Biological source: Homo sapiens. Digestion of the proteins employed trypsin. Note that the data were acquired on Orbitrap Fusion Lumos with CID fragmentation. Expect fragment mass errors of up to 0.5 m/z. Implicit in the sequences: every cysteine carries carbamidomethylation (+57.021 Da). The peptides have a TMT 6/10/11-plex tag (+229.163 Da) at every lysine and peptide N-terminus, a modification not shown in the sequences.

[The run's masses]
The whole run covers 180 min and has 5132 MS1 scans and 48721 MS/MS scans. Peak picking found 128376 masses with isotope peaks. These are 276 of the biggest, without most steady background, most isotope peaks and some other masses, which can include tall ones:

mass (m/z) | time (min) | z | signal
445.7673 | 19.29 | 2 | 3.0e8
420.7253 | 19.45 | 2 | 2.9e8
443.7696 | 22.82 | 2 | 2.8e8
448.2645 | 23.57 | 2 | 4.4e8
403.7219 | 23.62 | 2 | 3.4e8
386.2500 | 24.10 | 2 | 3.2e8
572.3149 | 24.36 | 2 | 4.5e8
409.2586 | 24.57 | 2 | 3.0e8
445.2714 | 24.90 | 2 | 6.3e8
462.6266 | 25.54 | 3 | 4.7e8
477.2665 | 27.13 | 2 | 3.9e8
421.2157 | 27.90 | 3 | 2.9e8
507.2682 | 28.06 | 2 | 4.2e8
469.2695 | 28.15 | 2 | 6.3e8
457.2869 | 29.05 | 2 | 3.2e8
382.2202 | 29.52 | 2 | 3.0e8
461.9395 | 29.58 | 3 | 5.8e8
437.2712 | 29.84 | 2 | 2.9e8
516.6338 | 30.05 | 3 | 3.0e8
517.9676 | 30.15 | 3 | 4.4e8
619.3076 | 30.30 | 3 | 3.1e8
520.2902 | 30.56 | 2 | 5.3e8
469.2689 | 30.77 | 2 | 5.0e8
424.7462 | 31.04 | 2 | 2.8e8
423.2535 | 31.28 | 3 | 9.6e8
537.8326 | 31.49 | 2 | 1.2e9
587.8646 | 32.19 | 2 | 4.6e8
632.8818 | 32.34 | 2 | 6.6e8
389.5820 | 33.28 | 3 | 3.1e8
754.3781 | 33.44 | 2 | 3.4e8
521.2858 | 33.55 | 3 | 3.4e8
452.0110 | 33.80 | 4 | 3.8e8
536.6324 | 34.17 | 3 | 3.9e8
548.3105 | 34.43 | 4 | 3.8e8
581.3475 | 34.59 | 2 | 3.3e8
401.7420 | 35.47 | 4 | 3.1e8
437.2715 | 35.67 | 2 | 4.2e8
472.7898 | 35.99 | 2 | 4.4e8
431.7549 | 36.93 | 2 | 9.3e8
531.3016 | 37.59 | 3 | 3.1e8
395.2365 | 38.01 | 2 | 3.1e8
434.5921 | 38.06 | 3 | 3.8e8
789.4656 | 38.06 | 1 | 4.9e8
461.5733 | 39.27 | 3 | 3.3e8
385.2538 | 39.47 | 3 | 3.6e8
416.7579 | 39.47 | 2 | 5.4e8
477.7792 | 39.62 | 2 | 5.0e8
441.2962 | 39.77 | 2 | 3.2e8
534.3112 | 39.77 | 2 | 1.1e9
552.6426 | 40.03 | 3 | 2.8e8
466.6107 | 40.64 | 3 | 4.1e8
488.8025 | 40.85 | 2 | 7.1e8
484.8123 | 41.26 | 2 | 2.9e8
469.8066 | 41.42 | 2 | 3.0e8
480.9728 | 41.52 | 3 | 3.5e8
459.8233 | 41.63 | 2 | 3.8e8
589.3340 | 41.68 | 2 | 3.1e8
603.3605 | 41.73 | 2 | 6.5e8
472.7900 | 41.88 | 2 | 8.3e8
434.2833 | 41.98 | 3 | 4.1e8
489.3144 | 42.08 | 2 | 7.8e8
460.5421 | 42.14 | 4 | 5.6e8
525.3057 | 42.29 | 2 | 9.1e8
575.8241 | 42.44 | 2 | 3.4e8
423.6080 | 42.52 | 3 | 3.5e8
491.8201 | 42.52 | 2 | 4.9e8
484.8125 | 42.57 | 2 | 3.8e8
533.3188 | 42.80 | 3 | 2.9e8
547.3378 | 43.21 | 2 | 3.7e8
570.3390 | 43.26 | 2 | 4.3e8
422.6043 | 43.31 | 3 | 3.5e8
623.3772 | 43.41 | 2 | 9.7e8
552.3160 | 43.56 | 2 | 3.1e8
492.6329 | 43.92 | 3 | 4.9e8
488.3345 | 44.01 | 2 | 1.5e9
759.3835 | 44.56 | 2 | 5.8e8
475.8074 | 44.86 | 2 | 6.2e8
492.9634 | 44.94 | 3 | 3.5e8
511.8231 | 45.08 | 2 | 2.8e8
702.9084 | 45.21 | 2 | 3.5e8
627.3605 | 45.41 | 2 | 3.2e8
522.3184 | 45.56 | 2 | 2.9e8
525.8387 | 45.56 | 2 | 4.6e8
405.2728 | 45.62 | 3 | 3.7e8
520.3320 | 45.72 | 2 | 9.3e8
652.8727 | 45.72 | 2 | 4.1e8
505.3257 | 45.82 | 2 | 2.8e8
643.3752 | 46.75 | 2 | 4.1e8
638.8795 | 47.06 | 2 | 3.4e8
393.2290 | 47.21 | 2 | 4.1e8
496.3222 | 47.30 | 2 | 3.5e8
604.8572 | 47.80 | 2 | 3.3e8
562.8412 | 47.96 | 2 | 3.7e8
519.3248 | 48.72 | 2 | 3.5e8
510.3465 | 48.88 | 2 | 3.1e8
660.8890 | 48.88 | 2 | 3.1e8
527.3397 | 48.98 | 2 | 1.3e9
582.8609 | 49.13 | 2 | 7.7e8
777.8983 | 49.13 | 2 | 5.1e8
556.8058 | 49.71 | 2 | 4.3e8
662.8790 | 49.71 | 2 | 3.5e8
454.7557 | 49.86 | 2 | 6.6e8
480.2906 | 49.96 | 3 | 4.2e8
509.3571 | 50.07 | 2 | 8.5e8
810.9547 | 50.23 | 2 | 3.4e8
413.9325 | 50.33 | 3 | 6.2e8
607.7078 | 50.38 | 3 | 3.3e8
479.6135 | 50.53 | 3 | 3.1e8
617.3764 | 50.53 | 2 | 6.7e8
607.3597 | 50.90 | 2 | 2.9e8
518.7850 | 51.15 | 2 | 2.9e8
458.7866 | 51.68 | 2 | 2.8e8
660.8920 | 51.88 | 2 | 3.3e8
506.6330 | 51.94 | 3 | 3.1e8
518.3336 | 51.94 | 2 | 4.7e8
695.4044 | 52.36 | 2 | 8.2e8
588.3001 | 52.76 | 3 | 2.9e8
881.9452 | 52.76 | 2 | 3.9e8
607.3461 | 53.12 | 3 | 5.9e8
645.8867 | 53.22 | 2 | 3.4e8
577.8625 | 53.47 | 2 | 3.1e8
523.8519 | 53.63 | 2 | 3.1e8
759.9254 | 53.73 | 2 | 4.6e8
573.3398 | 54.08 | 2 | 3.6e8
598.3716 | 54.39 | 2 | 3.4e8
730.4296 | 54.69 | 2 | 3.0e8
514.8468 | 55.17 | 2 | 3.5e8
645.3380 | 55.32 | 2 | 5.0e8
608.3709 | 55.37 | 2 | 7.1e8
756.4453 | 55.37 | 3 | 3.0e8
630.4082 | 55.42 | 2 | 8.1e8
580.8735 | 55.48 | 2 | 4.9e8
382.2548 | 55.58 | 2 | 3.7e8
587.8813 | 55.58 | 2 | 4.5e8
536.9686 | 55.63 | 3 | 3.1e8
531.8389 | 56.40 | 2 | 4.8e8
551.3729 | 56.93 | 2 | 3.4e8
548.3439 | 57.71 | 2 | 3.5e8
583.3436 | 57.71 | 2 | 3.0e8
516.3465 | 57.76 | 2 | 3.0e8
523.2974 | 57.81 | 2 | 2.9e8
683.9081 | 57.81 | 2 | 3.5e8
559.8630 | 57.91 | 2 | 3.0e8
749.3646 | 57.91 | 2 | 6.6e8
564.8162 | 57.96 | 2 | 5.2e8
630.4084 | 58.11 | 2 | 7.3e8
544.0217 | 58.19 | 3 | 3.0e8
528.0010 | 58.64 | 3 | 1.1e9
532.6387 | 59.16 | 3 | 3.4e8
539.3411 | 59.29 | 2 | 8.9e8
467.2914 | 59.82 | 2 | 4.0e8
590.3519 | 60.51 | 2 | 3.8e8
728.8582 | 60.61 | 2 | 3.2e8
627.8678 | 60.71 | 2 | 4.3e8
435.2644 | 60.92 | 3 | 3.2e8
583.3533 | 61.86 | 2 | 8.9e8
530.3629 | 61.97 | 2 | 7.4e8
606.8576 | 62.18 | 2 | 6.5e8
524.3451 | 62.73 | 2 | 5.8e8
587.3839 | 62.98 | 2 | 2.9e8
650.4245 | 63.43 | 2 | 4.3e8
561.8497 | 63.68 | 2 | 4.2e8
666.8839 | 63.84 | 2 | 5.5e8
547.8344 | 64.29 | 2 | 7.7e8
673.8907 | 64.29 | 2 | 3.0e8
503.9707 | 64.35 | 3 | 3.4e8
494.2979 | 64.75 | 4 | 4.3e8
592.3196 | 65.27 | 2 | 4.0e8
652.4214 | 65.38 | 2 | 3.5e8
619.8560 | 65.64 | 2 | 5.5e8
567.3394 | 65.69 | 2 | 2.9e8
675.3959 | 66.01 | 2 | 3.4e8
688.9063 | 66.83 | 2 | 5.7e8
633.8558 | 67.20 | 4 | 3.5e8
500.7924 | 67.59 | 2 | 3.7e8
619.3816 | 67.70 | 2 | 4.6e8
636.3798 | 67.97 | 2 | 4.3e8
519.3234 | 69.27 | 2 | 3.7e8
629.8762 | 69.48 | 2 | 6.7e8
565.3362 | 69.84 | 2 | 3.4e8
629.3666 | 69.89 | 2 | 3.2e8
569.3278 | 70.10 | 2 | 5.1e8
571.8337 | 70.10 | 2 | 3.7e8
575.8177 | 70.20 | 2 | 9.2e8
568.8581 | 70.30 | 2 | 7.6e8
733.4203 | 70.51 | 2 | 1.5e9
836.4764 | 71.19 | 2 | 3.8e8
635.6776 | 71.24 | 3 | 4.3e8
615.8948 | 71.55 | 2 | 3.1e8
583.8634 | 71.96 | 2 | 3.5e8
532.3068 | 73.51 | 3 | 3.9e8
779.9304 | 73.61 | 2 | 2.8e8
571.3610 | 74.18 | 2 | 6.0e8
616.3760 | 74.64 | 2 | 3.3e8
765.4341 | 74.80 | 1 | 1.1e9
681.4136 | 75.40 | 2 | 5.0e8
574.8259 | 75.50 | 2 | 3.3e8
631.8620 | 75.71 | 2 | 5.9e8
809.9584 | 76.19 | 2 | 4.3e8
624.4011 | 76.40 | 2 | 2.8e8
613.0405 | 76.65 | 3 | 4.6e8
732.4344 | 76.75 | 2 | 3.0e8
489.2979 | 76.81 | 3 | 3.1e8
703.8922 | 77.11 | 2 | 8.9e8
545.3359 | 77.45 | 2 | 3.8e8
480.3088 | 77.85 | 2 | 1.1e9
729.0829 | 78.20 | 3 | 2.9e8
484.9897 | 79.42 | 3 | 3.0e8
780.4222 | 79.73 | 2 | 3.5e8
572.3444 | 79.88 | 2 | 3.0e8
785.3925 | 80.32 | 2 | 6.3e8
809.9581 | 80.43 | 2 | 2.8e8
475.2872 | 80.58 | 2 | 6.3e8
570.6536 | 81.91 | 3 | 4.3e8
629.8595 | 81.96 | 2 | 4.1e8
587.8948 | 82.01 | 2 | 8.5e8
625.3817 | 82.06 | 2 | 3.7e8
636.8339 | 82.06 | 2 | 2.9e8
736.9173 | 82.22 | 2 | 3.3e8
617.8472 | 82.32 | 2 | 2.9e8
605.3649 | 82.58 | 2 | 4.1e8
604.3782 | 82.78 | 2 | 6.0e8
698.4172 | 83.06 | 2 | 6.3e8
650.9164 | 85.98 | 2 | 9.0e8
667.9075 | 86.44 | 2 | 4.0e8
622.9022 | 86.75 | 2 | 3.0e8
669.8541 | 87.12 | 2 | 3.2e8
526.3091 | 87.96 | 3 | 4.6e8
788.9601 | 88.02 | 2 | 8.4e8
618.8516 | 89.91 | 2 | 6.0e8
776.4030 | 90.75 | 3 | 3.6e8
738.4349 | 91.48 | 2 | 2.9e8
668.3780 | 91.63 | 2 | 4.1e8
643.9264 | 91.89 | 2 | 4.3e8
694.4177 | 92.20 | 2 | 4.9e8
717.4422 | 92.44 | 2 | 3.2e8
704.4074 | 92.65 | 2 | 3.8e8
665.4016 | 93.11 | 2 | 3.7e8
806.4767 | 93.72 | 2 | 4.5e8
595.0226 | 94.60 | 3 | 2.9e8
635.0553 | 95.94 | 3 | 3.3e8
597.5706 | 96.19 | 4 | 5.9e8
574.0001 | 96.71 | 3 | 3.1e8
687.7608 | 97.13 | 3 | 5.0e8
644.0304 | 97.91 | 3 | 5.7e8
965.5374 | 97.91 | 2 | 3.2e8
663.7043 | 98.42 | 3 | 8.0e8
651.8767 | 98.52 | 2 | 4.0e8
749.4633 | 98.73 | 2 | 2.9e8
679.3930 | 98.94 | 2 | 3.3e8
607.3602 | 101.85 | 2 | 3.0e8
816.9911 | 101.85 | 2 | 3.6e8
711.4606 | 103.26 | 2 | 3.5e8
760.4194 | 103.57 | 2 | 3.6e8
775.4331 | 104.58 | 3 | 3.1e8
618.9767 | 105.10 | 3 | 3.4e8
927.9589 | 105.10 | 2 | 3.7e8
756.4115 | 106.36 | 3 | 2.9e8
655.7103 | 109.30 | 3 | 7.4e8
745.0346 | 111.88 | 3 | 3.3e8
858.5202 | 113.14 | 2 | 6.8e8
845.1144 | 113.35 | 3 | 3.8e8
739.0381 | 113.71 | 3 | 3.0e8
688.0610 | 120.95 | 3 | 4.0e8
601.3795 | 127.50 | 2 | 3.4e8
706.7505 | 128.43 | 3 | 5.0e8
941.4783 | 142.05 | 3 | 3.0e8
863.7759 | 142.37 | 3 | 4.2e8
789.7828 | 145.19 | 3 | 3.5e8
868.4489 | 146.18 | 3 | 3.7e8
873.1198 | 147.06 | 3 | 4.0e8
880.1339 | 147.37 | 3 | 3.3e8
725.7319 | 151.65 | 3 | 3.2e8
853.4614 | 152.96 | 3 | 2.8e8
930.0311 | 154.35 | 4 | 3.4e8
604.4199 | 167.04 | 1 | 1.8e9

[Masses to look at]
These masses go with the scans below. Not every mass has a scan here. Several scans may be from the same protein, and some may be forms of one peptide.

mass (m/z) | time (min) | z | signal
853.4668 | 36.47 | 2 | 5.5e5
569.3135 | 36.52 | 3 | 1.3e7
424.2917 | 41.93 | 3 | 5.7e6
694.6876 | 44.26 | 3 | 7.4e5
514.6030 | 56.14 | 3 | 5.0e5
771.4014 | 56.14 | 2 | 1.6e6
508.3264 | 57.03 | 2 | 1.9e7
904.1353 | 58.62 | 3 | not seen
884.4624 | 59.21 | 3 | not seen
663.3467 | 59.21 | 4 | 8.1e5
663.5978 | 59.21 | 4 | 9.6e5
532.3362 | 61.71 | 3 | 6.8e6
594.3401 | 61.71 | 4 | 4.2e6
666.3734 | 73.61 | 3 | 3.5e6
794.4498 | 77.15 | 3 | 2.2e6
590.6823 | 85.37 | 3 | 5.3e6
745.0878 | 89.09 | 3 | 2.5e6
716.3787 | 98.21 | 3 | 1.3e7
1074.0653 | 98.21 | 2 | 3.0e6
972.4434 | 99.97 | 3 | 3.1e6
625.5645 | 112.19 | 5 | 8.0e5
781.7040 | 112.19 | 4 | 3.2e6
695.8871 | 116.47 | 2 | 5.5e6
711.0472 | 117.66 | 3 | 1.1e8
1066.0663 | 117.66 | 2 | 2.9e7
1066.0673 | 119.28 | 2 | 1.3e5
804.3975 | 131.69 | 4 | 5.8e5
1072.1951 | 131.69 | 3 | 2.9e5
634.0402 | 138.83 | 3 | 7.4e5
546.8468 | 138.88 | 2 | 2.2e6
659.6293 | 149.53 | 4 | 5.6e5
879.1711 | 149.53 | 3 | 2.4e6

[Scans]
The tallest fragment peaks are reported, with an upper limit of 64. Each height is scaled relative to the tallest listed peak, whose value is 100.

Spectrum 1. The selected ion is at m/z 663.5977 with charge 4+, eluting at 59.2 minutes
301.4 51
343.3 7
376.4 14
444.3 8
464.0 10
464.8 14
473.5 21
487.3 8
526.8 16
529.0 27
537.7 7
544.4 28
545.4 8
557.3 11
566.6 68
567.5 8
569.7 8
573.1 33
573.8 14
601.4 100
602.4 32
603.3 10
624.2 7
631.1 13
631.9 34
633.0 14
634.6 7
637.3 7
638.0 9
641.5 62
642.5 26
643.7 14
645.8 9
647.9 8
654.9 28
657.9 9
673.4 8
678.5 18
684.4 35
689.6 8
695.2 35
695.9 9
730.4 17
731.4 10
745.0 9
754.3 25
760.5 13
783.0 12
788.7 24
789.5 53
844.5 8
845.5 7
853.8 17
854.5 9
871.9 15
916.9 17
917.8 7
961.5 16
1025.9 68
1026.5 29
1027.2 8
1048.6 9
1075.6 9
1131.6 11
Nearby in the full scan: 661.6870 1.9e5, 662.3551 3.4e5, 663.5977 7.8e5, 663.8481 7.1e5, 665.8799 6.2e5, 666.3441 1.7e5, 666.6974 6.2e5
Proposed peptide: LPQM[Oxidation]ETEGMDEGKEPQK with an M+1 precursor
How sure: 95%
Fragment ions: {"y3(2+)": 301.4, "b1": 343.3, "y1": 376.4, "y2-17": 487.3, "b7(2+)": 537.7, "y5(2+)": 544.4, "b8-18(2+)": 557.3, "b8(2+)": 566.6, "y6(2+)": 573.1, "y3": 601.4, "y3 isotope": 602.4, "b9(2+)": 631.9, "y7(2+)": 637.3, "y8(2+) or y14(3+)": 695.2, "y4": 730.4, "y4 isotope": 731.4, "b11-18(2+)": 745.0, "y9(2+)": 760.5, "b5": 844.5, "y11(2+)": 853.8, "b14(2+)": 1025.9, "b8": 1131.6}

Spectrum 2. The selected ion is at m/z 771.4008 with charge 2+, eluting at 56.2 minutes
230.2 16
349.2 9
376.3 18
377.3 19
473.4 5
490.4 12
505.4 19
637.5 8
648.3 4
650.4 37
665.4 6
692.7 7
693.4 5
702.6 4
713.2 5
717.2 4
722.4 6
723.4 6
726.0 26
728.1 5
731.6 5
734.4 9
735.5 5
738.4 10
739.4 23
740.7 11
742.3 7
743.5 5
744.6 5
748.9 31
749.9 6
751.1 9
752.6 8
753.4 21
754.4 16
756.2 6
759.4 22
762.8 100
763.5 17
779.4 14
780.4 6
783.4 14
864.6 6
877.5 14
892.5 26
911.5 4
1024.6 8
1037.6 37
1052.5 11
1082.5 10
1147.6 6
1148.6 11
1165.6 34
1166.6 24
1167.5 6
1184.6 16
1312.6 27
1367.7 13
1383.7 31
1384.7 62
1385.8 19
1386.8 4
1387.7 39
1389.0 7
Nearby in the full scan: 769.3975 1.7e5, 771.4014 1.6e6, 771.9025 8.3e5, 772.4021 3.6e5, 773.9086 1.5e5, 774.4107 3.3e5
Proposed peptide: FQCNLCNK
How sure: 99%
Fragment ions: {"a1": 349.2, "y1": 376.3, "b1": 377.3, "y2-17": 473.4, "y2": 490.4, "b2": 505.4, "b3-17": 648.3, "y3": 650.4, "b3": 665.4, "parent-18(2+)": 762.8, "y4": 763.5, "b4": 779.4, "b4 isotope": 780.4, "a5": 864.6, "y5": 877.5, "b5": 892.5, "a6": 1024.6, "y6": 1037.6, "b6": 1052.5, "y7-18": 1147.6, "b7-18 or y7-17": 1148.6, "y7": 1165.6}

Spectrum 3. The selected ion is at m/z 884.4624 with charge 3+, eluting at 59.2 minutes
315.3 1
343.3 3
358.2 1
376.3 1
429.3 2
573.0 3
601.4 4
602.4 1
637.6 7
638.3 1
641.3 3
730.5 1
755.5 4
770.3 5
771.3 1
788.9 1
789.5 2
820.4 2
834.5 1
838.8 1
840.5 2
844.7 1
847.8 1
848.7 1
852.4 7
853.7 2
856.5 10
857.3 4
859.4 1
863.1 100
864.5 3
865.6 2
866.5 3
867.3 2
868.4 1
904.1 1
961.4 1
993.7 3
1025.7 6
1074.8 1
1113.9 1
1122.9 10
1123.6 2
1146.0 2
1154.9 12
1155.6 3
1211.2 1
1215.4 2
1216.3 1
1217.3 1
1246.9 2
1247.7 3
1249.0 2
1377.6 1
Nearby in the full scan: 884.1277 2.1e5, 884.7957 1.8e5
Proposed peptide: LPQM[Oxidation]ETEGMDEGKEPQK with an M+1 precursor
How sure: 95%
Fragment ions: {"b1": 343.3, "y6(2+)": 573.0, "y3": 601.4, "y3 isotope": 602.4, "y7(2+)": 637.6, "y16(3+)": 770.3, "b14(2+)": 1025.7, "y16(2+)": 1154.9}

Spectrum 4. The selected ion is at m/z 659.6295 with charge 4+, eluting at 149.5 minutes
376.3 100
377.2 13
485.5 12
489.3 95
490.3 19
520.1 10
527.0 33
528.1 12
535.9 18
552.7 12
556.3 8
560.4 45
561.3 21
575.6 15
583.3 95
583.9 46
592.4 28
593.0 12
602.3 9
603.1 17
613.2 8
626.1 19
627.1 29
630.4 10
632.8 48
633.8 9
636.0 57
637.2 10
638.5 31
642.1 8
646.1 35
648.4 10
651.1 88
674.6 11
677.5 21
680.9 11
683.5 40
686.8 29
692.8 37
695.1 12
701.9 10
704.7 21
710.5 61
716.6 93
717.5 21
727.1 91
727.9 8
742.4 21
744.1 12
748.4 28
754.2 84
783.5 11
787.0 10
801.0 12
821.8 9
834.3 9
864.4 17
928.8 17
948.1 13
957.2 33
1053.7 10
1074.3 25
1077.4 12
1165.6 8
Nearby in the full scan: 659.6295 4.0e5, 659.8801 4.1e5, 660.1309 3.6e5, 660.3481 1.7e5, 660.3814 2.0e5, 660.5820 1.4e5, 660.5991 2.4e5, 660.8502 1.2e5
Proposed peptide: LLALEEATLSTDLQQGYALK
How sure: 99%
Fragment ions: {"y1": 376.3, "y1 isotope": 377.2, "y2": 489.3, "y2 isotope": 490.3, "y3": 560.4, "y3 isotope": 561.3, "y8(2+)": 575.6, "b10-18(2+)": 627.1, "b10(2+)": 636.0, "y10(2+)": 683.5, "b11(2+)": 686.8, "y11(2+)": 727.1, "b12(2+)": 744.1, "y12(2+)": 783.5, "y13(2+)": 834.3, "b14(2+)": 864.4, "b15(2+)": 928.8, "b16(2+)": 957.2, "b18(2+)": 1074.3, "b9-18": 1165.6}

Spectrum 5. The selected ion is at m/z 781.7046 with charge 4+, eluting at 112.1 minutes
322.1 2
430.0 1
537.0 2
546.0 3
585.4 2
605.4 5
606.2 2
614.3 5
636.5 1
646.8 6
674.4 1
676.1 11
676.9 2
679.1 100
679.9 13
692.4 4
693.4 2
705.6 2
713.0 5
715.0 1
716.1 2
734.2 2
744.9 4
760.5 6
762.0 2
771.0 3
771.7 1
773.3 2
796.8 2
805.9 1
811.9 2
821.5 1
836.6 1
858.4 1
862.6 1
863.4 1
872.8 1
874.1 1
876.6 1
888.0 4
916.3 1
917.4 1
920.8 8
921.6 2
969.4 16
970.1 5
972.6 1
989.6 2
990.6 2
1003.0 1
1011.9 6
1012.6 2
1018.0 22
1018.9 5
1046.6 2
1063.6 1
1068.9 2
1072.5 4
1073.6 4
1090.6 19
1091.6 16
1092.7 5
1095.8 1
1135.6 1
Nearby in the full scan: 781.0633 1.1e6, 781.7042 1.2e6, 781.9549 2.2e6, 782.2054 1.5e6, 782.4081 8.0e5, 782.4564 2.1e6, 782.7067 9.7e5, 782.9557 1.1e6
Proposed peptide: EFVSPSLTPPPAIAHPALPTIPERK
How sure: 90%
Fragment ions: {"b3": 605.4, "y15(3+)": 614.3, "y10(2+)": 676.1, "y17(3+)": 679.1, "b4": 692.4, "b4 isotope": 693.4, "y15(2+)": 920.8, "y16(2+)": 969.4, "b7": 989.6, "y17(2+)": 1018.0, "b8-18": 1072.5, "b8": 1090.6, "b8 isotope": 1091.6}

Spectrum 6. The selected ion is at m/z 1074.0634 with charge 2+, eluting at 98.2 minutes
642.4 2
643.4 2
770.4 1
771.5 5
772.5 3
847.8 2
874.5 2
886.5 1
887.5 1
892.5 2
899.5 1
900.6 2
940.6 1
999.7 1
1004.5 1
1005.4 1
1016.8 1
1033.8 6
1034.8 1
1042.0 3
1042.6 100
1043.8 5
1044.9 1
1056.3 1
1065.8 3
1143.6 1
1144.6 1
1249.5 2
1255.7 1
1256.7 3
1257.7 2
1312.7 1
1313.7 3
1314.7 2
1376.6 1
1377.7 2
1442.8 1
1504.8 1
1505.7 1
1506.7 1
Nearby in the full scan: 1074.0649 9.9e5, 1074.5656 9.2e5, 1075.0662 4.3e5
Proposed peptide: SLM[Oxidation]EQGIQEDEQLLLR
How sure: 90%
Fragment ions: {"y6": 771.5, "y6 isotope": 772.5, "y10": 1256.7, "y10 isotope": 1257.7, "y11": 1313.7, "y11 isotope": 1314.7}

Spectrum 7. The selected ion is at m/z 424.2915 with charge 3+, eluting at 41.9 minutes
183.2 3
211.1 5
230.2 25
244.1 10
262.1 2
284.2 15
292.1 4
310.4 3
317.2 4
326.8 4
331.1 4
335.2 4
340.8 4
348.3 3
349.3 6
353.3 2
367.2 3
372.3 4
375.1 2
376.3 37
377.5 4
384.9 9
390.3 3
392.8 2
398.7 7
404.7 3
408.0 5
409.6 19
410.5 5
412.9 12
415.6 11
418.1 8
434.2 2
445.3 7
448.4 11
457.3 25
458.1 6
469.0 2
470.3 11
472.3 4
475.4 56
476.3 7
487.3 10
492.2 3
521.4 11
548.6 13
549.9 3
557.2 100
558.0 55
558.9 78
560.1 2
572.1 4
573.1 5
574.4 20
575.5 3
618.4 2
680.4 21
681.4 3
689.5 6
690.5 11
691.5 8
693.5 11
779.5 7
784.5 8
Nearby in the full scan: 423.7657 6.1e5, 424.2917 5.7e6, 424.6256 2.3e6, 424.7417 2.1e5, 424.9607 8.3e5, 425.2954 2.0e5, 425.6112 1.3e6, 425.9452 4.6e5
Proposed peptide: TRPLVVK
How sure: 99%
Fragment ions: {"b2(2+)": 244.1, "b1": 331.1, "b4(2+)": 349.3, "y1": 376.3, "y1 isotope": 377.5, "y5(2+)": 392.8, "b5(2+)": 398.7, "b6(2+)": 448.4, "y2-18": 457.3, "y2-18 isotope": 458.1, "b2-17": 470.3, "y2": 475.4, "y2 isotope": 476.3, "b2": 487.3, "y3": 574.4, "y3 isotope": 575.5, "b4-17": 680.4, "b4-17 isotope": 681.4, "y5": 784.5}

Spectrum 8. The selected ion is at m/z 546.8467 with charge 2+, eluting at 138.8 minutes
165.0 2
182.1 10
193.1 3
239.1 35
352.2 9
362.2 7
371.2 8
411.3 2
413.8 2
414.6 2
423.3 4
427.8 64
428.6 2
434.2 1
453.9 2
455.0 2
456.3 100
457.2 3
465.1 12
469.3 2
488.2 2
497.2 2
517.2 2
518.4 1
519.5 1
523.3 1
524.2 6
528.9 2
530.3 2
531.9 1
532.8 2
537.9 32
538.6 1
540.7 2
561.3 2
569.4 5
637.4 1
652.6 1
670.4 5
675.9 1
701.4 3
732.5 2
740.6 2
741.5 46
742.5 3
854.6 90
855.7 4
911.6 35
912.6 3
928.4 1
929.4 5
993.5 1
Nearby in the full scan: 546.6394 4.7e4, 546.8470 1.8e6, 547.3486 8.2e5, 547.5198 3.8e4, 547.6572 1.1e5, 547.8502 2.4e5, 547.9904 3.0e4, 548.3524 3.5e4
Proposed peptide: LLLTAIGY
How sure: 99%
Fragment ions: {"y1": 182.1, "y2": 239.1, "y3": 352.2, "y4": 423.3, "b2": 456.3, "b2 isotope": 457.2, "y5": 524.2, "parent-18(2+)": 537.9, "b3": 569.4, "b4": 670.4, "b5": 741.5, "b5 isotope": 742.5, "b6": 854.6, "b6 isotope": 855.7, "b7": 911.6, "b7 isotope": 912.6}

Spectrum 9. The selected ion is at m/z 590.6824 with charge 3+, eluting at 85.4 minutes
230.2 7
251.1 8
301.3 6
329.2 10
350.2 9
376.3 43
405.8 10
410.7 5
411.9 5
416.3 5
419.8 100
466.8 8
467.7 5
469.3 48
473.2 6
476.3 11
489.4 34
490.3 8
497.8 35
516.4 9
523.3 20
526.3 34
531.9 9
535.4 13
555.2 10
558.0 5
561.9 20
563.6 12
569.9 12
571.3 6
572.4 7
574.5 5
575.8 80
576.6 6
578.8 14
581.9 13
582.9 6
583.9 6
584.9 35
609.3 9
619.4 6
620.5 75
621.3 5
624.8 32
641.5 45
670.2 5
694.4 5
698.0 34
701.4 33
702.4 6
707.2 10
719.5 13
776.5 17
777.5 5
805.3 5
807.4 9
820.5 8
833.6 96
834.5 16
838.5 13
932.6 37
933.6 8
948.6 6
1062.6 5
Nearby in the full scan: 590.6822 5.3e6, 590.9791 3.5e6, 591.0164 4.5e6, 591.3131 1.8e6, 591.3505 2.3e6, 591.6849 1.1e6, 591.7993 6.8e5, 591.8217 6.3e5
Proposed peptide: VSGDLHVGGVMLK
How sure: 99%
Fragment ions: {"a1": 301.3, "b1": 329.2, "y1": 376.3, "b6-18(2+)": 410.7, "b2": 416.3, "b6(2+)": 419.8, "y7(2+)": 466.8, "b7(2+)": 469.3, "b3": 473.2, "y2": 489.4, "y2 isotope": 490.3, "b8(2+)": 497.8, "b9(2+)": 526.3, "y8(2+)": 535.4, "b10(2+)": 575.8, "parent-18(3+)": 584.9, "y3": 620.5, "y3 isotope": 621.3, "b11(2+)": 641.5, "b12(2+)": 698.0, "b5": 701.4, "b5 isotope": 702.4, "y4": 719.5, "y5": 776.5, "y5 isotope": 777.5, "b6-18": 820.5, "y6": 833.6, "y6 isotope": 834.5, "b6": 838.5, "y7": 932.6, "y7 isotope": 933.6}

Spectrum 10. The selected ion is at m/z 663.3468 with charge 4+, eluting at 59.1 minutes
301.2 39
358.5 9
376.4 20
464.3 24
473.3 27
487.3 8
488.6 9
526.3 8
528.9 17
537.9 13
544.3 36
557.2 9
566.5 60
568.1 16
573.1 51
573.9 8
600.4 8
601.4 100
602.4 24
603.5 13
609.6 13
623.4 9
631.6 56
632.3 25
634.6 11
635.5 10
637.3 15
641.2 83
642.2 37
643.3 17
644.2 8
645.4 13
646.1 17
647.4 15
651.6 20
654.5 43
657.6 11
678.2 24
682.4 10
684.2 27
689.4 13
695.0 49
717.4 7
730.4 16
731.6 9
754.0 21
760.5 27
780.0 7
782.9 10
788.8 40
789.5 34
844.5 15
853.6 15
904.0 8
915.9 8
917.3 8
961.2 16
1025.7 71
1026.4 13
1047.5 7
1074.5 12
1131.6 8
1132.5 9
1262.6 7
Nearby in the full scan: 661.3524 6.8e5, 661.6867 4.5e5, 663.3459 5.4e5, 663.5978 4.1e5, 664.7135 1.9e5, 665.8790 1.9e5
Proposed peptide: LPQM[Oxidation]ETEGMDEGKEPQK
How sure: 99%
Fragment ions: {"y3(2+)": 301.2, "y1": 376.4, "y2-17": 487.3, "y10(3+)": 526.3, "y5(2+)": 544.3, "b8(2+)": 566.5, "y6(2+)": 573.1, "y3": 601.4, "y3 isotope": 602.4, "b9(2+)": 631.6, "y13(3+)": 646.1, "b10(2+)": 689.4, "y8(2+)": 695.0, "y4": 730.4, "y4 isotope": 731.6, "b11(2+)": 754.0, "y9(2+)": 760.5, "y10-18(2+)": 780.0, "y10(2+)": 788.8, "b5 or y11-18(2+)": 844.5, "y11(2+)": 853.6, "y12(2+)": 904.0, "b13(2+)": 961.2, "b14(2+)": 1025.7, "b7": 1074.5, "b8": 1131.6, "b9": 1262.6}

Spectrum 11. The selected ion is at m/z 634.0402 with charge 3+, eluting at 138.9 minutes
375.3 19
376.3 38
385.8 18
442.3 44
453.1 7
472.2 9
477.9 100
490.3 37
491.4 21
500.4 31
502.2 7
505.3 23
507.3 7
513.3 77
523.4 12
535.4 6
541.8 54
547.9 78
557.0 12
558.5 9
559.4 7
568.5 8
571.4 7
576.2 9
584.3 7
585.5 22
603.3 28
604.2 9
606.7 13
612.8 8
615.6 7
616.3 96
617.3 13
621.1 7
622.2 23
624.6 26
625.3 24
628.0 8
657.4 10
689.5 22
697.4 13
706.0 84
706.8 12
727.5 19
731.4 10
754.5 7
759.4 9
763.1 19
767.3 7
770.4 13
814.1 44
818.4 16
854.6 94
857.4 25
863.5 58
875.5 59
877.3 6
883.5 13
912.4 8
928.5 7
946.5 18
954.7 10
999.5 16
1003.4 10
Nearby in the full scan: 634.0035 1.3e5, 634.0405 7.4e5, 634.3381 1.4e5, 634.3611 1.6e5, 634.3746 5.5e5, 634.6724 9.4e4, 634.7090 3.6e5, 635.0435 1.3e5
Proposed peptide: AALTALLAAGSQLDTVR
How sure: 99%
Fragment ions: {"y3": 375.3, "y4-18": 472.2, "b8(2+)": 477.9, "y4": 490.3, "b9(2+)": 513.3, "b10(2+)": 541.8, "b4-18": 568.5, "b11(2+) or y5-18": 585.5, "y5": 603.3, "y5 isotope": 604.2, "b5": 657.4, "b13(2+)": 706.0, "y6": 731.4, "b14-18(2+)": 754.5, "b6": 770.4, "b15(2+)": 814.1, "y7": 818.4, "b16-18(2+)": 854.6, "b16(2+)": 863.5, "y8": 875.5, "b7": 883.5, "y9-18": 928.5, "y9": 946.5, "b8": 954.7}

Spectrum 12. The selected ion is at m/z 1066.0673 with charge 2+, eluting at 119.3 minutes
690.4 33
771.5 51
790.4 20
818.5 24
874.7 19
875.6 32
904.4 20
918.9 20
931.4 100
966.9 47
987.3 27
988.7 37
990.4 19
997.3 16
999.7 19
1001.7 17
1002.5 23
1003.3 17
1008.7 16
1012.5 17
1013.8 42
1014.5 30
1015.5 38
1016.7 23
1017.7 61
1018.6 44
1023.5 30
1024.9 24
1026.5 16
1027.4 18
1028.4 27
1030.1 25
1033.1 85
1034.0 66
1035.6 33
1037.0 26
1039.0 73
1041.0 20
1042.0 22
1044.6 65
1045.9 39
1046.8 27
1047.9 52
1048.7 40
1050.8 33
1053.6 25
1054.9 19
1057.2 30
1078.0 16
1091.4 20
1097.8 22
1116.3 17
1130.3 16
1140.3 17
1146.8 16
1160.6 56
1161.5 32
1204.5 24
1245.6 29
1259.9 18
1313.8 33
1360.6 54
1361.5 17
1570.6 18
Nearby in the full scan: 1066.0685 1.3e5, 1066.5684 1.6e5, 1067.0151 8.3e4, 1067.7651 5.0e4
Proposed peptide: SLMEQGIQEDEQLLLR
How sure: 99%
Fragment ions: {"b4": 690.4, "y6": 771.5, "a5": 790.4, "b5": 818.5, "b6": 875.6, "b7": 988.7, "y8": 1015.5, "y8 isotope": 1016.7, "parent-18(2+)": 1057.2, "b9": 1245.6, "y11": 1313.8, "b10": 1360.6, "b10 isotope": 1361.5, "y13": 1570.6}

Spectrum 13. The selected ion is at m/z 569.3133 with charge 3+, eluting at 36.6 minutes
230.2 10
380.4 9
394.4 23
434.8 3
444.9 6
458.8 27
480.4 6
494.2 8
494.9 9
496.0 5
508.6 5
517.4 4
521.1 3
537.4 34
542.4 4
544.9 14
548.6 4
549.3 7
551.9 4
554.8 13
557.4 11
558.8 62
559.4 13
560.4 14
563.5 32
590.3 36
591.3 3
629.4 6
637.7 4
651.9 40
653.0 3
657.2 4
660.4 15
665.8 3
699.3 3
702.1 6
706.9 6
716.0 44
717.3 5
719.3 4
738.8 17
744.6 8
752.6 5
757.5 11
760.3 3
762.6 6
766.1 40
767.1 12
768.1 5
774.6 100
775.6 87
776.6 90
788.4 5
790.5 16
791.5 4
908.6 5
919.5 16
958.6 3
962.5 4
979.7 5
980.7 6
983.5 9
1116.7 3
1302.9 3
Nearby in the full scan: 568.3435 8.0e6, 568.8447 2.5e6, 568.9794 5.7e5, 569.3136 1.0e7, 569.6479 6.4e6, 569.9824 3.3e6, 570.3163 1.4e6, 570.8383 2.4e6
Proposed peptide: AKEEAEWQTR
How sure: 99%
Fragment ions: {"b3(2+)": 394.4, "b4(2+)": 458.8, "b5(2+)": 494.2, "b6(2+)": 558.8, "parent-18(3+)": 563.5, "y4": 590.3, "y4 isotope": 591.3, "b7(2+)": 651.9, "b8(2+)": 716.0, "y5": 719.3, "b9-18(2+)": 757.5, "y6": 790.5, "y6 isotope": 791.5, "y7": 919.5, "b6": 1116.7, "b7": 1302.9}

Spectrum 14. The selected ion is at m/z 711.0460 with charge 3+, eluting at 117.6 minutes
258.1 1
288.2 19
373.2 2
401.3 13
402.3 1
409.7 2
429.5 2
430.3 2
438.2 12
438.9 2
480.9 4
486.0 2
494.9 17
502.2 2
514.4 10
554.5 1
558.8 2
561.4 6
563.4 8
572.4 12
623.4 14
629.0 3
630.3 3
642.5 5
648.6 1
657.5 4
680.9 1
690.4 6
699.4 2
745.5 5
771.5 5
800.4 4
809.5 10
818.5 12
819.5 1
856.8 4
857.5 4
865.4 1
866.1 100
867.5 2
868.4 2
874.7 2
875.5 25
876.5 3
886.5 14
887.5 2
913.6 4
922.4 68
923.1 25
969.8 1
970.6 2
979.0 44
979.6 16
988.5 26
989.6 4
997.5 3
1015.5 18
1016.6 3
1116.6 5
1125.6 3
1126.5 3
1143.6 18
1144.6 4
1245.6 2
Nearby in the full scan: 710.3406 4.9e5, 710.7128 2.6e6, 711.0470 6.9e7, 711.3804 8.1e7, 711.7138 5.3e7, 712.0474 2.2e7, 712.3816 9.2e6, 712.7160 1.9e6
The same neutral mass as scan 12, at another charge, but 2 min earlier. Shared peaks include scan 12's b4, b5, b6, b7, b9, y6 and y8.
Proposed peptide: SLMEQGIQEDEQLLLR
How sure: 99%
Fragment ions: {"y2": 288.2, "y3": 401.3, "b2": 430.3, "b6(2+)": 438.2, "b7(2+)": 494.9, "y4": 514.4, "b3": 561.4, "y9-18(2+)": 563.4, "y9(2+)": 572.4, "b9(2+)": 623.4, "y10(2+)": 629.0, "y5": 642.5, "y11(2+)": 657.5, "b4": 690.4, "b11(2+)": 745.5, "y6": 771.5, "b12(2+)": 809.5, "b5": 818.5, "b5 isotope": 819.5, "b13(2+)": 866.1, "y7-18": 868.4, "b6": 875.5, "b6 isotope": 876.5, "y7": 886.5, "y7 isotope": 887.5, "b14-18(2+)": 913.6, "b14(2+)": 922.4, "b15(2+)": 979.0, "b7": 988.5, "b7 isotope": 989.6, "y8-18": 997.5, "y8": 1015.5, "y8 isotope": 1016.6, "b8": 1116.6, "y9": 1143.6, "y9 isotope": 1144.6, "b9": 1245.6}

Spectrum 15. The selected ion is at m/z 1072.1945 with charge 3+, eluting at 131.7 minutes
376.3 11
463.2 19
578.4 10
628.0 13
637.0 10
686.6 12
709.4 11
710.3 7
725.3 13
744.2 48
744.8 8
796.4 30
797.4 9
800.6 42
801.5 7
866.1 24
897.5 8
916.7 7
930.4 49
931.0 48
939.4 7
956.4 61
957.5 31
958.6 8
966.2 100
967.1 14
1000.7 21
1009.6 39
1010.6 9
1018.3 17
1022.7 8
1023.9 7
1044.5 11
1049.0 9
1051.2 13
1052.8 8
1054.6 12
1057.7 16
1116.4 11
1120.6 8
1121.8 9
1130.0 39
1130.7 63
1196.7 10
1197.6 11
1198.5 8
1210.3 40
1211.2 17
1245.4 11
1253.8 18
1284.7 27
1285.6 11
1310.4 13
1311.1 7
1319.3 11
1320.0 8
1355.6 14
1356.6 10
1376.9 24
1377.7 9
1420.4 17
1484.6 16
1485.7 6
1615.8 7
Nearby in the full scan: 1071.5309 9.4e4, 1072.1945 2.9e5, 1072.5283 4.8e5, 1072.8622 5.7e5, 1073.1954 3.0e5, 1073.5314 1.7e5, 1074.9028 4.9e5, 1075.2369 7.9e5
Proposed peptide: VTASHPFMTAVDLMEASQLCSMDSK
How sure: 99%
Fragment ions: {"y1": 376.3, "y2": 463.2, "y3": 578.4, "b10(2+)": 637.0, "b11(2+)": 686.6, "y4": 709.4, "b5": 725.3, "b12(2+)": 744.2, "y5": 796.4, "y5 isotope": 797.4, "b13(2+)": 800.6, "b14(2+)": 866.1, "b15(2+)": 930.4, "y6-17": 939.4, "y6": 956.4, "y6 isotope": 957.5, "b16(2+)": 966.2, "b17-18(2+)": 1000.7, "b17(2+)": 1009.6, "y17-18(2+)": 1049.0, "b19(2+)": 1130.0, "y8": 1197.6, "y8 isotope": 1198.5, "b20(2+)": 1210.3, "b21(2+)": 1253.8, "y9": 1284.7, "y9 isotope": 1285.6, "b22(2+)": 1319.3, "y10": 1355.6, "y10 isotope": 1356.6, "b23(2+)": 1376.9, "b24(2+)": 1420.4, "y11": 1484.6, "y11 isotope": 1485.7, "y12": 1615.8}

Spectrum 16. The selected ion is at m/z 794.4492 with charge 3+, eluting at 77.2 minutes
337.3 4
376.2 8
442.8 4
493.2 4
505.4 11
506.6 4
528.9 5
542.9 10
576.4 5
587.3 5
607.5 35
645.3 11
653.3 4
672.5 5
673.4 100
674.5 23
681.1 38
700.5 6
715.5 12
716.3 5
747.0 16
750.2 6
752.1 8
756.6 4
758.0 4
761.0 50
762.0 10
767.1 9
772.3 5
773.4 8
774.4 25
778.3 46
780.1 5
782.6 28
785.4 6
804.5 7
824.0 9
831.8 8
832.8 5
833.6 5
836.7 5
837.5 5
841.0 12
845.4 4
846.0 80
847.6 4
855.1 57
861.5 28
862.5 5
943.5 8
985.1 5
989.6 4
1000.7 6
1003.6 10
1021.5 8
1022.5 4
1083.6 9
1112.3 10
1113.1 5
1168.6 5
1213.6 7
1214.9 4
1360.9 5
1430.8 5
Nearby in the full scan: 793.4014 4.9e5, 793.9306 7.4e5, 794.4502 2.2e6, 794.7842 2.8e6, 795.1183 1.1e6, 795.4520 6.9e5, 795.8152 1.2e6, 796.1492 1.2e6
Proposed peptide: KIPSTVEFCSTPAEK
How sure: 99%
Fragment ions: {"y4(2+)": 337.3, "y1": 376.2, "b4(2+)": 442.8, "y2": 505.4, "y2 isotope": 506.6, "b6(2+)": 542.9, "y3": 576.4, "b1": 587.3, "b7(2+)": 607.5, "y4": 673.4, "y4 isotope": 674.5, "b8(2+)": 681.1, "b2": 700.5, "b9(2+)": 761.0, "y5": 774.4, "b10(2+)": 804.5, "b11-18(2+)": 846.0, "b11(2+)": 855.1, "y6": 861.5, "y6 isotope": 862.5, "b14(2+) or y7-18": 1003.6, "y7": 1021.5, "y7 isotope": 1022.5, "y8": 1168.6, "b7": 1213.6, "b8": 1360.9}

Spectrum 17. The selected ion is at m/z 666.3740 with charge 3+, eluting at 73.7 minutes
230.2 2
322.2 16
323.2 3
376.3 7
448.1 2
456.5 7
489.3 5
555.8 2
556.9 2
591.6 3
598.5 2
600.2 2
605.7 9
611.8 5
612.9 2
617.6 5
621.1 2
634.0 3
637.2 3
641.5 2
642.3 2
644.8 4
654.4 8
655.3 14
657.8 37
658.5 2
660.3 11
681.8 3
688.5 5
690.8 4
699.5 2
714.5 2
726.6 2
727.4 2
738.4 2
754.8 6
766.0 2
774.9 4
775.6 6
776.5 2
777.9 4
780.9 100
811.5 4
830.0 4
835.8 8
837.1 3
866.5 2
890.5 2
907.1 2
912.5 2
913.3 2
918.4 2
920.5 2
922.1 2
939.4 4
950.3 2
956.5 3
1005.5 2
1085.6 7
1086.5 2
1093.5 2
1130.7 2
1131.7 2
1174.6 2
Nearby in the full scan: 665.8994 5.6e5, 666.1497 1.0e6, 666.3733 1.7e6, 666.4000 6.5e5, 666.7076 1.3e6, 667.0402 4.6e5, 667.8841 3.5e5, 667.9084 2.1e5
Proposed peptide: QLQDEIEHSAQLK
How sure: 99%
Fragment ions: {"y1": 376.3, "y2": 489.3, "b8(2+)": 611.8, "b9(2+)": 655.3, "parent-18(3+)": 660.3, "y4": 688.5, "b4": 714.5, "y5": 775.6, "y5 isotope": 776.5, "y6": 912.5, "b6": 956.5, "b7": 1085.6, "b7 isotope": 1086.5}

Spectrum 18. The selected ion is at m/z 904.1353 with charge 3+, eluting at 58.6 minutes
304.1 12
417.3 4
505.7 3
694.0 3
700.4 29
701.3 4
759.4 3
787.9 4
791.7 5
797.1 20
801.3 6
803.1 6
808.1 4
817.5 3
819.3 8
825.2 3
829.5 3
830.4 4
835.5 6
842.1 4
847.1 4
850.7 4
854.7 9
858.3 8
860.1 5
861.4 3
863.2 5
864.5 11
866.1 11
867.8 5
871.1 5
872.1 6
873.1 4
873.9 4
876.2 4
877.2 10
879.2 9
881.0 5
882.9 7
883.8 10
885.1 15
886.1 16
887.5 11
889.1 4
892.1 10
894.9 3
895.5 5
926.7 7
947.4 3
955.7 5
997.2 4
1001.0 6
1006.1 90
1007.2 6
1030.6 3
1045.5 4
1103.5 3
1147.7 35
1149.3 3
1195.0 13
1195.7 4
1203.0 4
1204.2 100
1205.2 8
Proposed peptide: APAPSKPGESQESQGTPGELPST
How sure: 90%
Fragment ions: {"y3": 304.1, "y4": 417.3, "y7": 700.4, "y7 isotope": 701.3, "y8": 801.3, "b12(2+)": 819.3, "y9": 858.3, "b16(2+)": 1006.1, "b19(2+)": 1147.7, "b20-18(2+)": 1195.0, "b20(2+)": 1204.2}

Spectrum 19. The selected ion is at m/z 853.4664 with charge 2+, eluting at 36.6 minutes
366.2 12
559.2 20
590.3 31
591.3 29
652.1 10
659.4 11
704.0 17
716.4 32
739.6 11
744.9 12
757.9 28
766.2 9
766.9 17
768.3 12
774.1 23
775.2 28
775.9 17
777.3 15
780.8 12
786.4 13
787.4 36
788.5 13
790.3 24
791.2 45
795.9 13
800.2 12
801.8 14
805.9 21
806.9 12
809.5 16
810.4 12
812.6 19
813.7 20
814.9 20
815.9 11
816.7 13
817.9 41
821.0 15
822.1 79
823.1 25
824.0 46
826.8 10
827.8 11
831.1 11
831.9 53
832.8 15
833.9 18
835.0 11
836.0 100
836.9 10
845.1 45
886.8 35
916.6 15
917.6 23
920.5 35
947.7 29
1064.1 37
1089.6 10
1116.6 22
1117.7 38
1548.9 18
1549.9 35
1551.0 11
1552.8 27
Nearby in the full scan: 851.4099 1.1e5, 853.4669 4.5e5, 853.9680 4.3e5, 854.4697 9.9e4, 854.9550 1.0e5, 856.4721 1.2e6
The same neutral mass as scan 13, in a different charge state and at about the same time. The peaks in common include scan 13's b6, y4 and y6.
Proposed peptide: AKEEAEWQTR
How sure: 90%
Fragment ions: {"y4": 590.3, "b3": 787.4, "b3 isotope": 788.5, "y6": 790.3, "b4": 916.6, "b6": 1116.6}

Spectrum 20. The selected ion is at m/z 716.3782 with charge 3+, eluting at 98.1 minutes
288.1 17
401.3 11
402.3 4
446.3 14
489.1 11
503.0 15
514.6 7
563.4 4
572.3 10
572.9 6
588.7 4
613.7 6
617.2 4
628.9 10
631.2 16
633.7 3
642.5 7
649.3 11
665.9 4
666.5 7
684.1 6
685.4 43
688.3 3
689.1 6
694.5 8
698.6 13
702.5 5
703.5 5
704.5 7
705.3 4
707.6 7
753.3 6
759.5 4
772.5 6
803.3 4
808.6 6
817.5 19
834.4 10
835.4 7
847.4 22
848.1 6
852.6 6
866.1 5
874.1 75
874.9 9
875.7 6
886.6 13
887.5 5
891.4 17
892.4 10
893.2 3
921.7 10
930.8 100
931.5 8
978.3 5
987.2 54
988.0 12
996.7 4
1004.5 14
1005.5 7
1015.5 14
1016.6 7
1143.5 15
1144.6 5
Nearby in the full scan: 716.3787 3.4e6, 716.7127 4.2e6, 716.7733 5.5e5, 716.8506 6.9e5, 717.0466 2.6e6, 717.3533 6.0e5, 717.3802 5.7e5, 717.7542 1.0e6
Against scan 12, this peptide measures about 15.99 Da heavier. Shared peaks include that scan's y8. Moved by the same mass: scan 12's b5 to 834.4, b6 to 891.4, b7 to 1004.5.
Proposed peptide: SLM[Oxidation]EQGIQEDEQLLLR
How sure: 99%
Fragment ions: {"y2": 288.1, "y3": 401.3, "b6(2+)": 446.3, "b7(2+)": 503.0, "y9(2+)": 572.3, "y10(2+)": 628.9, "b9(2+)": 631.2, "y5": 642.5, "b4-18": 688.3, "b12(2+)": 817.5, "b5": 834.4, "b5 isotope": 835.4, "b13(2+)": 874.1, "y7": 886.6, "y7 isotope": 887.5, "b6": 891.4, "b6 isotope": 892.4, "b14-18(2+)": 921.7, "b14(2+)": 930.8, "b15(2+)": 987.2, "b7": 1004.5, "b7 isotope": 1005.5, "y8": 1015.5, "y8 isotope": 1016.6, "y9": 1143.5, "y9 isotope": 1144.6}

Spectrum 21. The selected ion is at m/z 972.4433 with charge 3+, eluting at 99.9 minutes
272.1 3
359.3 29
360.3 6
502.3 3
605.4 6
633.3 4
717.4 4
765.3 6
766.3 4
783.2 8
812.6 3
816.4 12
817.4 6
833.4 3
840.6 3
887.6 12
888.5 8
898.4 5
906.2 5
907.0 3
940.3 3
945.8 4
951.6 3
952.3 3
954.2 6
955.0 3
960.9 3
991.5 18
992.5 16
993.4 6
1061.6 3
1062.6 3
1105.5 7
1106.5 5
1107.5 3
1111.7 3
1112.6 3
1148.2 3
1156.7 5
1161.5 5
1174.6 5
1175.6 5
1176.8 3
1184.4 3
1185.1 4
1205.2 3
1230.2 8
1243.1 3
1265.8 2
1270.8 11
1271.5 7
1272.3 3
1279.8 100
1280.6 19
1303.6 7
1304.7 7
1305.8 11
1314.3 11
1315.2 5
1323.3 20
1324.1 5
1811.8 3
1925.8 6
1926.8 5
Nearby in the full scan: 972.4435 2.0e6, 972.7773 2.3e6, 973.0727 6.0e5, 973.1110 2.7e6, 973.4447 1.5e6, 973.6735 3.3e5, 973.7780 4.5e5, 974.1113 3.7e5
Proposed peptide: NSASQVASSLENM[Oxidation]DMNPECFVSPR
How sure: 90%
Lower-ranked matches: NSASQVASSLENMDM[Oxidation]NPECFVSPR (prob. 10%)
Fragment ions for the leading candidate: {"y2": 272.1, "y3": 359.3, "y3 isotope": 360.3, "b3": 502.3, "y5": 605.4, "b5": 717.4, "y6": 765.3, "b13(2+)": 783.2, "b6": 816.4, "b6 isotope": 817.4, "b14(2+)": 840.6, "b7": 887.6, "b7 isotope": 888.5, "b15(2+)": 906.2, "y8": 991.5, "b9": 1061.6, "y9": 1105.5, "y9 isotope": 1106.5, "b10": 1174.6, "y22(2+)": 1243.1, "b11": 1303.6, "b11 isotope": 1304.7}

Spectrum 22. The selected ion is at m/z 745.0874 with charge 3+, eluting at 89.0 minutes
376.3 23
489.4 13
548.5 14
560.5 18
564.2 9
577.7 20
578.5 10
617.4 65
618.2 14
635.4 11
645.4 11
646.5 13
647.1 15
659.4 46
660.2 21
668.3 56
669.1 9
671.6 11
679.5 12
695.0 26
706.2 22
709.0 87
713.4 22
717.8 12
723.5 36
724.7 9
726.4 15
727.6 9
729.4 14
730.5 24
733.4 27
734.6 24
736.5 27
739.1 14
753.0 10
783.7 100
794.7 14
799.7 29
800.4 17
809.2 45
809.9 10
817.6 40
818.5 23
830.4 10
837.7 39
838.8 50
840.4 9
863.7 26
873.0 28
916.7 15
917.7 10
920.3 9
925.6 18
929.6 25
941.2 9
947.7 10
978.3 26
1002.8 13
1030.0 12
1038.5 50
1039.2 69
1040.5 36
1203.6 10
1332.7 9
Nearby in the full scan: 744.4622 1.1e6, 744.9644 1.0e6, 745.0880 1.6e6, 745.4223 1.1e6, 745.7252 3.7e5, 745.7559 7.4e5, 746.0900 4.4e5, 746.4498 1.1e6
Proposed peptide: YCDKEYVSLGALK
How sure: 99%
Fragment ions: {"y1": 376.3, "y2": 489.4, "y3": 560.5, "b5(2+)": 577.7, "y4": 617.4, "y4 isotope": 618.2, "b6(2+)": 659.4, "b3": 668.3, "b3 isotope": 669.1, "b7(2+)": 709.0, "y5": 730.5, "parent-18(3+)": 739.1, "y10(2+)": 783.7, "b9(2+)": 809.2, "y6": 817.6, "y6 isotope": 818.5, "b10(2+)": 837.7, "b11(2+)": 873.0, "y7": 916.7, "y7 isotope": 917.7, "b12(2+)": 929.6}

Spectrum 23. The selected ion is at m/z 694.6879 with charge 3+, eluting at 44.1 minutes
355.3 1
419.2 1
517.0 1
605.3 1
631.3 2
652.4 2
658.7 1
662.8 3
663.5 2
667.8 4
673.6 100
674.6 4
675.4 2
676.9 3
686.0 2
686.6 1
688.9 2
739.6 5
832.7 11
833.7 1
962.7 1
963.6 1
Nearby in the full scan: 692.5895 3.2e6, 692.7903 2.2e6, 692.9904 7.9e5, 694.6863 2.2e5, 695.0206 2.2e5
Proposed peptide: KVWCTTNEGEPM[Oxidation]R
How sure: 90%
Fragment ions: {"b10(2+)": 832.7}

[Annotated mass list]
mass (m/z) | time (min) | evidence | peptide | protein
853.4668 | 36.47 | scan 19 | AKEEAEWQTR | OSBPL2
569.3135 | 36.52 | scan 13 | AKEEAEWQTR | OSBPL2
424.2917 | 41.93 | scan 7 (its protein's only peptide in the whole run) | TRPLVVK | RPP38 (rests on one peptide)
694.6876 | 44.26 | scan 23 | KVWCTTNEGEPM[Oxidation]R | UBR4
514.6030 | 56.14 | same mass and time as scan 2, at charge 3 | FQCNLCNK | SNAI2
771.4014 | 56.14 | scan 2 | FQCNLCNK | SNAI2
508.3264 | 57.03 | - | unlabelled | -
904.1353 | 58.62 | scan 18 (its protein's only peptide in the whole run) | APAPSKPGESQESQGTPGELPST | GPR157 (rests on one peptide)
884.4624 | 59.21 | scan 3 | LPQM[Oxidation]ETEGMDEGKEPQK with an M+1 precursor | UBR4
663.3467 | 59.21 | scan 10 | LPQM[Oxidation]ETEGMDEGKEPQK | UBR4
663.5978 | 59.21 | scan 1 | LPQM[Oxidation]ETEGMDEGKEPQK with an M+1 precursor | UBR4
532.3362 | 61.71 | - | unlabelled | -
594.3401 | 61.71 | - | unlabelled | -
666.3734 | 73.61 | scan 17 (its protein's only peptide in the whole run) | QLQDEIEHSAQLK | OFD1 (rests on one peptide)
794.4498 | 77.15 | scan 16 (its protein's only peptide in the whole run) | KIPSTVEFCSTPAEK | BLZF1 (rests on one peptide)
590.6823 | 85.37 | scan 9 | VSGDLHVGGVMLK | FERMT1
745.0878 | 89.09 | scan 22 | YCDKEYVSLGALK | SNAI2
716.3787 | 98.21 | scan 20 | SLM[Oxidation]EQGIQEDEQLLLR | FERMT1
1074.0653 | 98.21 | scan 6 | SLM[Oxidation]EQGIQEDEQLLLR | FERMT1
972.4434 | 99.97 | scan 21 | NSASQVASSLENM[Oxidation]DMNPECFVSPR (site uncertain) | FERMT1
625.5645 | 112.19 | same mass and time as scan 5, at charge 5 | EFVSPSLTPPPAIAHPALPTIPERK | URI1
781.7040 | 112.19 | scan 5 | EFVSPSLTPPPAIAHPALPTIPERK | URI1
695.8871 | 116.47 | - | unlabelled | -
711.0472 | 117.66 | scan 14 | SLMEQGIQEDEQLLLR | FERMT1
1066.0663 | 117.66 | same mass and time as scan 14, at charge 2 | SLMEQGIQEDEQLLLR | FERMT1
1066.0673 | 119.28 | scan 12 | SLMEQGIQEDEQLLLR | FERMT1
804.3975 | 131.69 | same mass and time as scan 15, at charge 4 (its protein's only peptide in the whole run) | VTASHPFMTAVDLMEASQLCSMDSK | ORC4 (rests on one peptide)
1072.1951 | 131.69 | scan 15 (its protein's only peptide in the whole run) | VTASHPFMTAVDLMEASQLCSMDSK | ORC4 (rests on one peptide)
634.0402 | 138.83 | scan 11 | AALTALLAAGSQLDTVR | UBR4
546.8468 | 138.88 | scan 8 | LLLTAIGY | USP9X (or a close relative)
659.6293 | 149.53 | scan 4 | LLALEEATLSTDLQQGYALK | UBR4
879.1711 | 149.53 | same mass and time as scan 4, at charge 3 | LLALEEATLSTDLQQGYALK | UBR4

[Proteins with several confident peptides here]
- Scans 1, 3, 4, 10, 11 and 23: 4 peptides of E3 ubiquitin-protein ligase UBR4 (UBR4, Q5T4S7). These scans cover residues 968-984, 2596-2612, 4220-4239 and 4427-4439 of its 5183 residues.
- Scans 2 and 22: 2 peptides of Zinc finger protein SNAI2 (SNAI2, O43623). These scans cover residues 128-135 and 163-175 of its 268 residues.
- Scans 6, 9, 12, 14, 20 and 21: 3 peptides of Fermitin family homolog 1 (FERMT1, Q9BQL6). These scans cover residues 33-45, 256-271 and 499-522 of its 677 residues.